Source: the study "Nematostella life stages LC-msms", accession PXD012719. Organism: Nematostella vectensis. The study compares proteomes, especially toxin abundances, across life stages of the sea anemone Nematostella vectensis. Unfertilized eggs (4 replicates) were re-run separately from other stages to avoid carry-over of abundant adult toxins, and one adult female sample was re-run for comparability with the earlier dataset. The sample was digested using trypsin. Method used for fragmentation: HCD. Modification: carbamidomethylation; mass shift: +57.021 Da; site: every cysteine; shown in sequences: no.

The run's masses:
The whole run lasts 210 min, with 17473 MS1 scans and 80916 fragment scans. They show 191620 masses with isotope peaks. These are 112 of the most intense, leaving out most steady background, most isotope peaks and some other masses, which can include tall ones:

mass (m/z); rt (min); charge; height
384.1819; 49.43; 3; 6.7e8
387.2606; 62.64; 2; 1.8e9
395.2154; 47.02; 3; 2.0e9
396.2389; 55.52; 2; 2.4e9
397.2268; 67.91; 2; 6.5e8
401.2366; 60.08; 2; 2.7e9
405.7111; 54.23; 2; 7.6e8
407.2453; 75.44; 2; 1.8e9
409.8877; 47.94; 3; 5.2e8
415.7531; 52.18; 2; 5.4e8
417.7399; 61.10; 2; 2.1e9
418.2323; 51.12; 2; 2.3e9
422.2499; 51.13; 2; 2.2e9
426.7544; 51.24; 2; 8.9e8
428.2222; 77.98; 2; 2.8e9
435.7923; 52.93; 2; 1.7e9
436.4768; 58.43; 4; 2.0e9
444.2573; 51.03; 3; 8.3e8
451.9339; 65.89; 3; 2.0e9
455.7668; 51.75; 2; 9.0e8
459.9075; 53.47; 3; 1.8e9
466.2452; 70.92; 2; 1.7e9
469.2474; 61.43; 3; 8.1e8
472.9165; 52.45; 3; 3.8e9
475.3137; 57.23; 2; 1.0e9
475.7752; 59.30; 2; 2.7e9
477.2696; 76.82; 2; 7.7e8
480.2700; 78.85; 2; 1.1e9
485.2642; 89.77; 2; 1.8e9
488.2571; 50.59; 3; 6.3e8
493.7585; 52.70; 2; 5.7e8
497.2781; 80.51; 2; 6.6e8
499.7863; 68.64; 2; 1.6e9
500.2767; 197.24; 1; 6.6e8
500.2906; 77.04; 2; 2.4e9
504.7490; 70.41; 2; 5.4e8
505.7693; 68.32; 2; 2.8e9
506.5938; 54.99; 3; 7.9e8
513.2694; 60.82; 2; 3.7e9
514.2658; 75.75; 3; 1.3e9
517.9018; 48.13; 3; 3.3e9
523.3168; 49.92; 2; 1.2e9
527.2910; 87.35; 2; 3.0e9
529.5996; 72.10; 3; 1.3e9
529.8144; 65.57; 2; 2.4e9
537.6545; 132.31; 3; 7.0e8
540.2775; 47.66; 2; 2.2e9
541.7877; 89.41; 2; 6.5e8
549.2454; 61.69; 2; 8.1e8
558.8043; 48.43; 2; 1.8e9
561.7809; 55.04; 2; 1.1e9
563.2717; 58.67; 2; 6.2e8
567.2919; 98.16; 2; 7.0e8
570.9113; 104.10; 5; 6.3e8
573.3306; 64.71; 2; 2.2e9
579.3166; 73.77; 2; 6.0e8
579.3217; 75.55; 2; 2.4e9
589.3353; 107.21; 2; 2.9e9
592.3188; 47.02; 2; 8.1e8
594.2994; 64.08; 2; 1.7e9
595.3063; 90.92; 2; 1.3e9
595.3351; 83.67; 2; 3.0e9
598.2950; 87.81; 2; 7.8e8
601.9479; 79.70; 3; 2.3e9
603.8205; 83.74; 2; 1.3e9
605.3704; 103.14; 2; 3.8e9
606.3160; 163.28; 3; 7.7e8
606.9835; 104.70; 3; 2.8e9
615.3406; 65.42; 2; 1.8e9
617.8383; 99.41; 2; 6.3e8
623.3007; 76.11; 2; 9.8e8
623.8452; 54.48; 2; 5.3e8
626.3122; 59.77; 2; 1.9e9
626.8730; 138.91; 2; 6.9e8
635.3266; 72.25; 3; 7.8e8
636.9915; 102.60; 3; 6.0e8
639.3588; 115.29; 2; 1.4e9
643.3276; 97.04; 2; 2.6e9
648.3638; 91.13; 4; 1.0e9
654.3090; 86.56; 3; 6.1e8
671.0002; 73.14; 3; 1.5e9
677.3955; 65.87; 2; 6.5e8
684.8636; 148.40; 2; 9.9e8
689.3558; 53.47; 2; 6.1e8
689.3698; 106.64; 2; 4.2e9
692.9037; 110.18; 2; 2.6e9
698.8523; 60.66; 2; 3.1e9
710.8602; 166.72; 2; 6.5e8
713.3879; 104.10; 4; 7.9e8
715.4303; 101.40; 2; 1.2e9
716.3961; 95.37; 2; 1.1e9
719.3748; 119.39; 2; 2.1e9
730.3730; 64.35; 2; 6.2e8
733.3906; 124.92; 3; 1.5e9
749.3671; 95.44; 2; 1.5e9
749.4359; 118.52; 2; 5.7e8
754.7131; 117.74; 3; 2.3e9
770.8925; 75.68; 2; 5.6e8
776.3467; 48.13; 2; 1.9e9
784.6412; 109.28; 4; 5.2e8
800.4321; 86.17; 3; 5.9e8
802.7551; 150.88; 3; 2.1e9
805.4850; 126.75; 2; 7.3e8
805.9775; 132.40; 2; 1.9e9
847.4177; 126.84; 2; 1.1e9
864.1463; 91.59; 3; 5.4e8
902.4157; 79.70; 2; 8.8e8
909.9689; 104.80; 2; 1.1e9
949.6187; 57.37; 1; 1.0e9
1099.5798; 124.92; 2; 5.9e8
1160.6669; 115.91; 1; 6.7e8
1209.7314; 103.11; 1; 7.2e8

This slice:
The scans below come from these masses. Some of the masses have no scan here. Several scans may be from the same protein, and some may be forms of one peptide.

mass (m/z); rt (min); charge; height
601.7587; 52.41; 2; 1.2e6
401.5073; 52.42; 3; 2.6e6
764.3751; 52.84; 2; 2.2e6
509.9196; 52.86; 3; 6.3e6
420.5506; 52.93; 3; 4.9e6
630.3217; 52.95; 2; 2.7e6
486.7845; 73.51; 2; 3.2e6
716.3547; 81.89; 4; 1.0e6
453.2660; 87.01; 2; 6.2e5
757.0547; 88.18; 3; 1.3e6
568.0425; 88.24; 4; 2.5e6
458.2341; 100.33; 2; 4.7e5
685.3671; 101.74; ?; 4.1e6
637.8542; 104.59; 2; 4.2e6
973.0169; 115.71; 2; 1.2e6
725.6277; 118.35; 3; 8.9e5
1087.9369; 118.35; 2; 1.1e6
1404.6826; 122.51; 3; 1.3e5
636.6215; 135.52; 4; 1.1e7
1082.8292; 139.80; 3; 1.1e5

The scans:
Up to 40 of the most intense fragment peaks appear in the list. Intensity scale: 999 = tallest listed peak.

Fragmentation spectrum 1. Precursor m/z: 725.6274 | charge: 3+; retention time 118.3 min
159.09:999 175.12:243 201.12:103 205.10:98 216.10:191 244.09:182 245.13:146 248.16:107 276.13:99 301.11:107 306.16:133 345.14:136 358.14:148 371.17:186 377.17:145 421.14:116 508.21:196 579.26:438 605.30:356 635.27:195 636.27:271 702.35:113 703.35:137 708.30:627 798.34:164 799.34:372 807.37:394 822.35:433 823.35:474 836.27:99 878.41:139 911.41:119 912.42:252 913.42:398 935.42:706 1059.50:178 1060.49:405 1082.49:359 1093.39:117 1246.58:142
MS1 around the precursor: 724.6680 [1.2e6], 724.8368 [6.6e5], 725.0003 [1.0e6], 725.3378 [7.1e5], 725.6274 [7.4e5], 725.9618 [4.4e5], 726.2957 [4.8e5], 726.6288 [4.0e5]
What each peak is: W immonium = 159.09 | y1 = 175.12 | internal FG = 205.10 | a2 = 216.10 | b2 = 244.09 | internal AFG = 276.13 | b3 = 301.11 | y3 = 377.17 | y4 = 508.21 | y5 = 579.26 | y6 = 708.30 | y7 = 807.37 | y15++ = 822.35 | b8 = 836.27 | y8 = 878.41 | y9 = 935.42 | y10 = 1082.49 | b10 = 1093.39
Leading candidate: DQGACGSCWAFGAVEAMSDR (prob. 0.99)
From: Peptidase C1A papain C-terminal domain-containing protein (NEMVEDRAFT_v1g191860, A7SNX0)

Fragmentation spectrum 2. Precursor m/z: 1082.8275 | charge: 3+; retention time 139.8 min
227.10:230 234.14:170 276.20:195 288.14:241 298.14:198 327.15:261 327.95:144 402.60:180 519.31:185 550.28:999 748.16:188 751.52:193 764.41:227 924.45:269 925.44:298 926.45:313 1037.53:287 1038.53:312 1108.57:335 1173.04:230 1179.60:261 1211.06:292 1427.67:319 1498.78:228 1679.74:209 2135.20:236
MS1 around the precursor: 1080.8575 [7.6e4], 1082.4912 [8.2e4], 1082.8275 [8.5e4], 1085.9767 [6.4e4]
What each peak is: internal PE = 227.10 | y2 = 234.14 | b3-H2O = 327.15 | y5 = 550.28 | y7 = 764.41 | y8 = 924.45 | y9 = 1037.53 | y9 13C = 1038.53 | y10 = 1108.57 | y11 = 1179.60
Leading candidate: ASWLGGIWN[+0.9840]FSEDPEQSCAALCTITNTSK via the M+2 peak (prob. 0.45) / ASWLGGIWNFSEDPEQSCAALCTITNTSK via the M+3 peak (prob. 0.30) / ASWLGGIWNFSEDPEQ[+0.9840]SCAALCTITNTSK via the M+2 peak (prob. 0.10)
From: Flavin-containing monooxygenase (NEMVEDRAFT_v1g185021, A7S2Z9)

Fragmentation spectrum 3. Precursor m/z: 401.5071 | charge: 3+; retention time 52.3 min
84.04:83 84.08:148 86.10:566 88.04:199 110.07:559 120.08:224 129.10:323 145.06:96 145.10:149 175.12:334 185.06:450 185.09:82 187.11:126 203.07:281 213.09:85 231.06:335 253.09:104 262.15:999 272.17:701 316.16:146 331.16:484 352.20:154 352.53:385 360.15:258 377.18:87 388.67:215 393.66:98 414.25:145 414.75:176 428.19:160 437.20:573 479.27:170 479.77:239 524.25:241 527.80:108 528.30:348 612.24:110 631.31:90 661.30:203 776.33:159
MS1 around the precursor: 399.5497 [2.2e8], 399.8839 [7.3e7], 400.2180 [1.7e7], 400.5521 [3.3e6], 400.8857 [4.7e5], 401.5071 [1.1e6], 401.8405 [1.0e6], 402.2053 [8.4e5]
What each peak is: a1 = 88.04 | H immonium = 110.07 | F immonium = 120.08 | y1 = 175.12 | internal PD-CO = 185.09 | a2 = 203.07 | internal PD = 213.09 | b2 = 231.06 | internal DH = 253.09 | y2 = 262.15 | y5++ = 331.16 | y3-NH3 = 360.15 | y3 = 377.18 | y6++ = 388.67 | y7-H2O++ = 428.19 | y7++ = 437.20 | y4 = 524.25 | internal PDHFD = 612.24 | y5 = 661.30 | y6 = 776.33
Leading candidate: DDVPDHFDSR (prob. 0.99)
From: Peptidase C1A papain C-terminal domain-containing protein (NEMVEDRAFT_v1g191860, A7SNX0)

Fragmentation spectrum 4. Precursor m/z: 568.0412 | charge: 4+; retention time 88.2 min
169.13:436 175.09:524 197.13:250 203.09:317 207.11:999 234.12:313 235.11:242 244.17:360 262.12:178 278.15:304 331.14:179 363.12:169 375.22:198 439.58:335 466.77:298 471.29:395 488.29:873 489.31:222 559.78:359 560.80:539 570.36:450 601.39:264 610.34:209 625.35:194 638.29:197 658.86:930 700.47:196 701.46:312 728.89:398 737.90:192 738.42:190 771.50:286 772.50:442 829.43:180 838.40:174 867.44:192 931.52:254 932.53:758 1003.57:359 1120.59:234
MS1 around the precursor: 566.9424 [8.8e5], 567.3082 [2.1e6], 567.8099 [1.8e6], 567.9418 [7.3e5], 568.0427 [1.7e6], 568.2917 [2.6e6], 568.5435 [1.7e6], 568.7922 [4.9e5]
What each peak is: internal PV-CO = 169.13 | internal PV = 197.13 | a2 = 207.11 | internal NF-CO = 234.12 | b2 = 235.11 | internal NF = 262.12 | y2 = 278.15 | b3-H2O = 331.14 | y12+++ = 439.58 | y8++ = 466.77 | y4 = 488.29 | y10++ = 560.80 | y11++ = 610.34 | y5 = 625.35 | y12++ = 658.86 | y14-H2O++ = 728.89 | y14++ = 737.90 | y6 = 738.42 | y8 = 932.53 | y10 = 1120.59
Leading candidate: AYNFDALGTPVTSGHLHPLMK (prob. 0.99)
From: phenylalanine--tRNA ligase (NEMVEDRAFT_v1g172762, A7SP79)
Likely interfering peptide: MACAVLLLDK/2 at m/z 567.31, with b2 = 203.09 | b3 = 363.12 | y3 = 375.22 | y5 = 601.39 | y7 = 771.50

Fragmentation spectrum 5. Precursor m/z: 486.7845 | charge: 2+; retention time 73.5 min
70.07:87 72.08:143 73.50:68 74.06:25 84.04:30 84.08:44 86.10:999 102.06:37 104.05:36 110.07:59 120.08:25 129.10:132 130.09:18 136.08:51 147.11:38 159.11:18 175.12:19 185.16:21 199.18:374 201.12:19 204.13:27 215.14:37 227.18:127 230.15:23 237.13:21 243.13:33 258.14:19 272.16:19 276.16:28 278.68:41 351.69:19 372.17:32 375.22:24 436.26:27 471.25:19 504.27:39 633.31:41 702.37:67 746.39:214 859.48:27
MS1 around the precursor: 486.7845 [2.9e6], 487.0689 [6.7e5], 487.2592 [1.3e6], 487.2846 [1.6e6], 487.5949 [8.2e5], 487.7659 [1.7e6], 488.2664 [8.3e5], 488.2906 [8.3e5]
What each peak is: V immonium = 72.08 | E-H2O immonium = 84.04 | K-NH3 immonium = 84.08 | L/I immonium = 86.10 | E immonium = 102.06 | y1-H2O = 129.10 | y1-NH3 = 130.09 | y1 = 147.11 | a2 = 199.18 | internal LE-CO = 215.14 | b2 = 227.18 | internal LE = 243.13 | y2-H2O = 258.14 | y2 = 276.16 | internal LEE = 372.17 | y3 = 375.22 | internal LEEV = 471.25 | y4 = 504.27 | y5 = 633.31 | y6 = 746.39 | y7 = 859.48
Leading candidate: LLLEEVEK (prob. 0.99)
From: phenylalanine--tRNA ligase (NEMVEDRAFT_v1g172762, A7SP79)

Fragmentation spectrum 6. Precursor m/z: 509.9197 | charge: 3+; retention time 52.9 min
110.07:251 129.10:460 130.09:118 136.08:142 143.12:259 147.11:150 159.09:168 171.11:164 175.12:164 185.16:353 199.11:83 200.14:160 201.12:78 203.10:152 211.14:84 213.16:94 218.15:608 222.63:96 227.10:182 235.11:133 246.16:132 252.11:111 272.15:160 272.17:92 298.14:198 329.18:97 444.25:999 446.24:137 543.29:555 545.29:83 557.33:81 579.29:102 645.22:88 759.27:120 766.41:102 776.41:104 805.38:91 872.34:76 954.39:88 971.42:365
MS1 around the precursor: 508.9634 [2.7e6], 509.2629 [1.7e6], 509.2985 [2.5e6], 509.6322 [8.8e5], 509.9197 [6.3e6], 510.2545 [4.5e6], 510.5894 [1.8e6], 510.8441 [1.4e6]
What each peak is: H immonium = 110.07 | y1-H2O = 129.10 | y1-NH3 = 130.09 | Y immonium = 136.08 | y1 = 147.11 | a2 = 185.16 | internal PE-CO = 199.11 | y2-H2O = 200.14 | y2-NH3 = 201.12 | internal IP = 211.14 | b2 = 213.16 | y2 = 218.15 | y4++ = 222.63 | internal PE = 227.10 | internal NH = 252.11 | internal PEA = 298.14 | y3-H2O = 329.18 | y4 = 444.25 | y5 = 557.33 | b5 = 579.29 | b8-NH3 = 954.39 | b8 = 971.42
Leading candidate: VLNHDYNDIPEAK (prob. 0.99)
From: phenylalanine--tRNA ligase (NEMVEDRAFT_v1g172762, A7SP79)

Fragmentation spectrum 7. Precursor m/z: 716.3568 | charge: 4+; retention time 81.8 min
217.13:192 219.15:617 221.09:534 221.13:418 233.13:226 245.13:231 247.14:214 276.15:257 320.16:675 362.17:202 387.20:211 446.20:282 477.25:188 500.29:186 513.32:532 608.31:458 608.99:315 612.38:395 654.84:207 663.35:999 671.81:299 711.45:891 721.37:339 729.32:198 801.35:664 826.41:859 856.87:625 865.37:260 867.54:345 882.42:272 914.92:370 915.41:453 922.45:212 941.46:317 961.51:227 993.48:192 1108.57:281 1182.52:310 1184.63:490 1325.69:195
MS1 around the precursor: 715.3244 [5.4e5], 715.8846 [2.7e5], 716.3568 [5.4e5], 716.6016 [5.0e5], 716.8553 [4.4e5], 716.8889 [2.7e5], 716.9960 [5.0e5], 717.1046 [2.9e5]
What each peak is: b6 = 721.37 | y14++ = 826.41 | y15-NH3++ = 882.42 | y16++ = 941.46 | y8 = 961.51 | y9 = 1108.57
Leading candidate: FKPAYNPYTEPSMEVFSYHEGLKK (prob. 0.60)
From: phenylalanine--tRNA ligase (NEMVEDRAFT_v1g172762, A7SP79), if the peptide is right

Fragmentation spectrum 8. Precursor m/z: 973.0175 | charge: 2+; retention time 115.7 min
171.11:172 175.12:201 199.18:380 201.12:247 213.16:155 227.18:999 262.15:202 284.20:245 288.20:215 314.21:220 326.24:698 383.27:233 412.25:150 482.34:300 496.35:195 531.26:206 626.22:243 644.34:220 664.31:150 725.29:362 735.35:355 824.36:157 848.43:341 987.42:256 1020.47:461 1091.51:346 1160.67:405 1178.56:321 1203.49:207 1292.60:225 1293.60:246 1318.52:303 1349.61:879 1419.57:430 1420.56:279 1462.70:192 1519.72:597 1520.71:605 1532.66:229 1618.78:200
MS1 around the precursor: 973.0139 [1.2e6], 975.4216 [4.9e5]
What each peak is: internal GL = 171.11 | y1 = 175.12 | a2 = 199.18 | internal LS = 201.12 | internal LV = 213.16 | b2 = 227.18 | y2 = 262.15 | b3 = 326.24 | b5 = 482.34 | y5 = 664.31 | y6 = 735.35 | y7 = 848.43 | y9 = 1020.47 | y10 = 1091.51 | y11 = 1178.56 | y12 = 1292.60 | y12 13C = 1293.60 | y13 = 1349.61 | y14 = 1462.70 | y15 = 1519.72 | y16 = 1618.78
Leading candidate: ILVVGLGNSAGDIACELSR via the M+1 peak (prob. 0.99)
From: Flavin-containing monooxygenase (NEMVEDRAFT_v1g185021, A7S2Z9)

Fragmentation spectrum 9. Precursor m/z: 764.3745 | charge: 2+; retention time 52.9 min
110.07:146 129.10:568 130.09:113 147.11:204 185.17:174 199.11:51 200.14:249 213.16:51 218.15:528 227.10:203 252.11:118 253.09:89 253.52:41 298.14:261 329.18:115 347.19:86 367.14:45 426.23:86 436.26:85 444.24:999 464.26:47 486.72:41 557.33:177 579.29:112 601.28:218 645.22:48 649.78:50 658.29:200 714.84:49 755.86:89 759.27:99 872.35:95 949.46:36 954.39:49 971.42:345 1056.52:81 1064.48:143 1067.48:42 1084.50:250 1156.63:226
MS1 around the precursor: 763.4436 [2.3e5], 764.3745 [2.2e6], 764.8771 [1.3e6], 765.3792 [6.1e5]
The same neutral mass as scan 6, in a different charge state and at about the same time. The peaks in common include that scan's b2, b5, b8, y1, y2, y4 and y5.
What each peak is: H immonium = 110.07 | y1-H2O = 129.10 | y1-NH3 = 130.09 | y1 = 147.11 | a2 = 185.17 | internal PE-CO = 199.11 | y2-H2O = 200.14 | b2 = 213.16 | y2 = 218.15 | internal PE = 227.10 | internal NH = 252.11 | internal HD = 253.09 | internal PEA = 298.14 | y3-H2O = 329.18 | y3 = 347.19 | internal NHD = 367.14 | y4-H2O = 426.23 | a4 = 436.26 | y4 = 444.24 | b4 = 464.26 | y5 = 557.33 | b5 = 579.29 | y10++ = 601.28 | y11-NH3++ = 649.78 | y11++ = 658.29 | y12++ = 714.84 | p-NH3++ = 755.86 | y8 = 949.46 | b8-NH3 = 954.39 | b8 = 971.42 | a9 = 1056.52 | y9 = 1064.48 | b9-NH3 = 1067.48 | b9 = 1084.50
Leading candidate: VLNHDYNDIPEAK (prob. 0.99)
From: phenylalanine--tRNA ligase (NEMVEDRAFT_v1g172762, A7SP79)

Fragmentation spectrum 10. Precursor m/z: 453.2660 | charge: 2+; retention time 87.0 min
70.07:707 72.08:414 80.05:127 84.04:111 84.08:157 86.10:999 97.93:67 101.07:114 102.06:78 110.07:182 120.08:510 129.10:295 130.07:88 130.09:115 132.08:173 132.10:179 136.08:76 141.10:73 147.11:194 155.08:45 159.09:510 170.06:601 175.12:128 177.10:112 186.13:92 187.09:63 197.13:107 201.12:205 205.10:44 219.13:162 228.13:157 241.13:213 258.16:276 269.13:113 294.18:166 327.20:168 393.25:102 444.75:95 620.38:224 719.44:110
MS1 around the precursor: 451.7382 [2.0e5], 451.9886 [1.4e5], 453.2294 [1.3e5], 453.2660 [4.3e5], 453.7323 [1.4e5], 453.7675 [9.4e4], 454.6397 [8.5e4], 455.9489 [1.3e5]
What each peak is: V immonium = 72.08 | Q-NH3 immonium = 84.04 | K-NH3 immonium = 84.08 | Q immonium = 101.07 | F immonium = 120.08 | y1-H2O = 129.10 | y1-NH3 = 130.09 | y1 = 147.11 | W immonium = 159.09 | a2 = 258.16 | y2 = 294.18 | internal VVQ = 327.20 | y3 = 393.25 | p-NH3++ = 444.75 | y5 = 620.38 | y6 = 719.44
Leading candidate: WVVQVFK (prob. 0.99)
From: Flavin-containing monooxygenase (NEMVEDRAFT_v1g185021, A7S2Z9)

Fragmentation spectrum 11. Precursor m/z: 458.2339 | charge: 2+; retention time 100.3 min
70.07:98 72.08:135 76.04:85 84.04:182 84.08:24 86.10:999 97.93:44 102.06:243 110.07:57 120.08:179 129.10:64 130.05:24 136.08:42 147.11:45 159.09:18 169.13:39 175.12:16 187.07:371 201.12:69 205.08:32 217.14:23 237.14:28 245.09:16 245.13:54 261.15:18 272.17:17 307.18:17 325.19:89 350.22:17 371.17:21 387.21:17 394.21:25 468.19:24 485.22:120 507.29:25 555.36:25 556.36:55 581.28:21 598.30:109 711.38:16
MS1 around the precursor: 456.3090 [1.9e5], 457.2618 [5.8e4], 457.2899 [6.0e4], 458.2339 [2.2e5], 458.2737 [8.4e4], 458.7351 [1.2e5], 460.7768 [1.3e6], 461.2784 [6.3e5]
What each peak is: P immonium = 70.07 | y1 = 76.04 | E-H2O immonium = 84.04 | L/I immonium = 86.10 | E immonium = 102.06 | y2-H2O = 187.07 | y2 = 205.08 | b3-H2O = 307.18 | b3 = 325.19 | internal PIC = 371.17 | internal ICL = 387.21 | b4-NH3 = 468.19 | b4 = 485.22 | b5-NH3 = 581.28 | b5 = 598.30 | b6 = 711.38
Leading candidate: NPICLLEG (prob. 0.98)
From: phenylalanine--tRNA ligase (NEMVEDRAFT_v1g172762, A7SP79)

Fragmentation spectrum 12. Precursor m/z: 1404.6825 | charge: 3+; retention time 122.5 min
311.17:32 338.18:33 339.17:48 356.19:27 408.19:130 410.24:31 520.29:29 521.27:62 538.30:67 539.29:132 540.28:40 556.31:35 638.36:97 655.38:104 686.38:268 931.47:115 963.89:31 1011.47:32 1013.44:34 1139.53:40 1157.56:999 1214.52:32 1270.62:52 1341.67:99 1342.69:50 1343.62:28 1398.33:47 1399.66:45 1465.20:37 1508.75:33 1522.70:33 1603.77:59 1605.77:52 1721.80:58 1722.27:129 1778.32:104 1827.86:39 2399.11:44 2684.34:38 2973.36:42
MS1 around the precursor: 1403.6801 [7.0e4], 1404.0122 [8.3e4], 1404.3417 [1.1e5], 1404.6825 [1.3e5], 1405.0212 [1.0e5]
What each peak is: b3-H2O = 338.18 | b3-NH3 = 339.17 | b3 = 356.19 | b5-H2O = 538.30 | b5-NH3 = 539.29 | b5 = 556.31 | b6-NH3 = 638.36 | b6 = 655.38 | y6 = 686.38 | y9 = 931.47 | y11-H2O = 1139.53 | y11 = 1157.56 | y12 = 1270.62 | y13 = 1341.67 | p-NH3+++ = 1398.33 | y26++ = 1399.66 | b14-NH3 = 1508.75 | y15 = 1603.77 | y32++ = 1721.80 | y33++ = 1778.32 | y34++ = 1827.86
Leading candidate: QVQSLVLTDEGNQIAEN[+0.9840]GSHEAWVFDAIPEGGMPQSNIK via the M+2 peak (prob. 0.85)
From: phenylalanine--tRNA ligase (NEMVEDRAFT_v1g172762, A7SP79)

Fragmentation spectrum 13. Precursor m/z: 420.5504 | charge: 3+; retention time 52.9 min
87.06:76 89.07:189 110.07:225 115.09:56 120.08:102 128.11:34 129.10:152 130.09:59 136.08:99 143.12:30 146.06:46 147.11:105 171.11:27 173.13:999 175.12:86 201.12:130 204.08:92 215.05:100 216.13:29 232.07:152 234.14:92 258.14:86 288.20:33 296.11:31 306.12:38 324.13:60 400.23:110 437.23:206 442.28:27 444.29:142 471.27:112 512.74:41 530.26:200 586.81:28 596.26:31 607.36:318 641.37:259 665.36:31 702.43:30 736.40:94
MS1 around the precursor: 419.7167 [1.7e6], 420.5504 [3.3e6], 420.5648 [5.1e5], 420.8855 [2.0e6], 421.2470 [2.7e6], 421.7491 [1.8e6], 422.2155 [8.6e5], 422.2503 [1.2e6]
What each peak is: N immonium = 87.06 | H immonium = 110.07 | F immonium = 120.08 | y1-H2O = 129.10 | y1-NH3 = 130.09 | internal LG-CO = 143.12 | y1 = 147.11 | internal LG = 171.11 | a2 = 173.13 | b2 = 201.12 | y2-H2O = 216.13 | y2 = 234.14 | b3 = 258.14 | internal GEH-H2O = 306.12 | internal GEH = 324.13 | y8++ = 437.23 | y10++ = 530.26 | y11++ = 586.81 | y6 = 665.36 | y7 = 736.40
Leading candidate: SLGEHANIGFSK (prob. 0.99)
From: phenylalanine--tRNA ligase (NEMVEDRAFT_v1g172762, A7SP79)

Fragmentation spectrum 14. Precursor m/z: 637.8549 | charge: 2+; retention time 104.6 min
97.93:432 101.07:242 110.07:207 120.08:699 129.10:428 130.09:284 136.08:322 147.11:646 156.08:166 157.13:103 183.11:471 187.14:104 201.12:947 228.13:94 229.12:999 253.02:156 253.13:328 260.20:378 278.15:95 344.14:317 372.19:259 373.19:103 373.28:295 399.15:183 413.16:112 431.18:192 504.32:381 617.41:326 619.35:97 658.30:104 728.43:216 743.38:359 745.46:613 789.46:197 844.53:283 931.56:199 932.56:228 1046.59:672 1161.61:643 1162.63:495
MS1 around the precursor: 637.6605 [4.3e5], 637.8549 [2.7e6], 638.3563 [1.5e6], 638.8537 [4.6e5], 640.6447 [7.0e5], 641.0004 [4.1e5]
What each peak is: Q immonium = 101.07 | y1-H2O = 129.10 | y1-NH3 = 130.09 | y1 = 147.11 | a2 = 201.12 | internal VQ = 228.13 | b2 = 229.12 | y2 = 260.20 | b3 = 344.14 | internal QLM = 373.19 | y3 = 373.28 | b4-H2O = 413.16 | b4 = 431.18 | y4 = 504.32 | y5 = 617.41 | b6 = 658.30 | y6-NH3 = 728.43 | y6 = 745.46 | y7 = 844.53 | y8 = 931.56 | y8 13C = 932.56 | y9 = 1046.59 | y10 = 1161.61
Leading candidate: IDDSVQLMLLK (prob. 0.99)
From: phenylalanine--tRNA ligase (NEMVEDRAFT_v1g172762, A7SP79)

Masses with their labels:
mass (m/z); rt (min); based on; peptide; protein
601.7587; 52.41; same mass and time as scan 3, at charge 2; DDVPDHFDSR; Peptidase C1A papain C-terminal domain-containing protein (A7SNX0)
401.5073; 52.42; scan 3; DDVPDHFDSR; Peptidase C1A papain C-terminal domain-containing protein (A7SNX0)
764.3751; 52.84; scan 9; VLNHDYNDIPEAK; phenylalanine--tRNA ligase (A7SP79)
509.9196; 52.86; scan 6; VLNHDYNDIPEAK; phenylalanine--tRNA ligase (A7SP79)
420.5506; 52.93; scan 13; SLGEHANIGFSK; phenylalanine--tRNA ligase (A7SP79)
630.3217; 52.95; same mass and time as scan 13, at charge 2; SLGEHANIGFSK; phenylalanine--tRNA ligase (A7SP79)
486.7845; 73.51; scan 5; LLLEEVEK; phenylalanine--tRNA ligase (A7SP79)
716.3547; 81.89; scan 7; FKPAYNPYTEPSMEVFSYHEGLKK (uncertain); phenylalanine--tRNA ligase (A7SP79), if the peptide is right
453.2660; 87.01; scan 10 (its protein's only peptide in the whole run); WVVQVFK; Flavin-containing monooxygenase (A7S2Z9) (rests on one peptide)
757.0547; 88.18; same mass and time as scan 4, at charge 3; AYNFDALGTPVTSGHLHPLMK; phenylalanine--tRNA ligase (A7SP79)
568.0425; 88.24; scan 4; AYNFDALGTPVTSGHLHPLMK; phenylalanine--tRNA ligase (A7SP79)
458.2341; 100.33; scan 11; NPICLLEG; phenylalanine--tRNA ligase (A7SP79)
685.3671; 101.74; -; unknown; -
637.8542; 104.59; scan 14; IDDSVQLMLLK; phenylalanine--tRNA ligase (A7SP79)
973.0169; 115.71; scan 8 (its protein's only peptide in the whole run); ILVVGLGNSAGDIACELSR via the M+1 peak; Flavin-containing monooxygenase (A7S2Z9) (rests on one peptide)
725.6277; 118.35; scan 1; DQGACGSCWAFGAVEAMSDR; Peptidase C1A papain C-terminal domain-containing protein (A7SNX0)
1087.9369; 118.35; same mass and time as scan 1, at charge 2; DQGACGSCWAFGAVEAMSDR; Peptidase C1A papain C-terminal domain-containing protein (A7SNX0)
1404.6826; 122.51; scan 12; QVQSLVLTDEGNQIAEN[+0.9840]GSHEAWVFDAIPEGGMPQSNIK via the M+2 peak; phenylalanine--tRNA ligase (A7SP79)
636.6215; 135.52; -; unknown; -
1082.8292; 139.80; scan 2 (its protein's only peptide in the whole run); ASWLGGIWN[+0.9840]FSEDPEQSCAALCTITNTSK via the M+2 peak (uncertain); Flavin-containing monooxygenase (A7S2Z9) (rests on one peptide)

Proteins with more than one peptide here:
- Scans 1 and 3: 2 peptides of Peptidase C1A papain C-terminal domain-containing protein (NEMVEDRAFT_v1g191860, A7SNX0). These scans cover residues 2-11 and 25-44 of its 259 residues.
- Scans 2, 8 and 10: 3 peptides of Flavin-containing monooxygenase (NEMVEDRAFT_v1g185021, A7S2Z9). These scans cover residues 34-62, 185-203 and 380-386 of its 530 residues.
- Scans 4, 5, 6, 9, 11, 12, 13 and 14: 7 peptides of phenylalanine--tRNA ligase (NEMVEDRAFT_v1g172762, A7SP79). These scans cover residues 9-16, 56-106, 132-155, 209-229 and 492-499 of its 499 residues. Scan 7 may belong here too.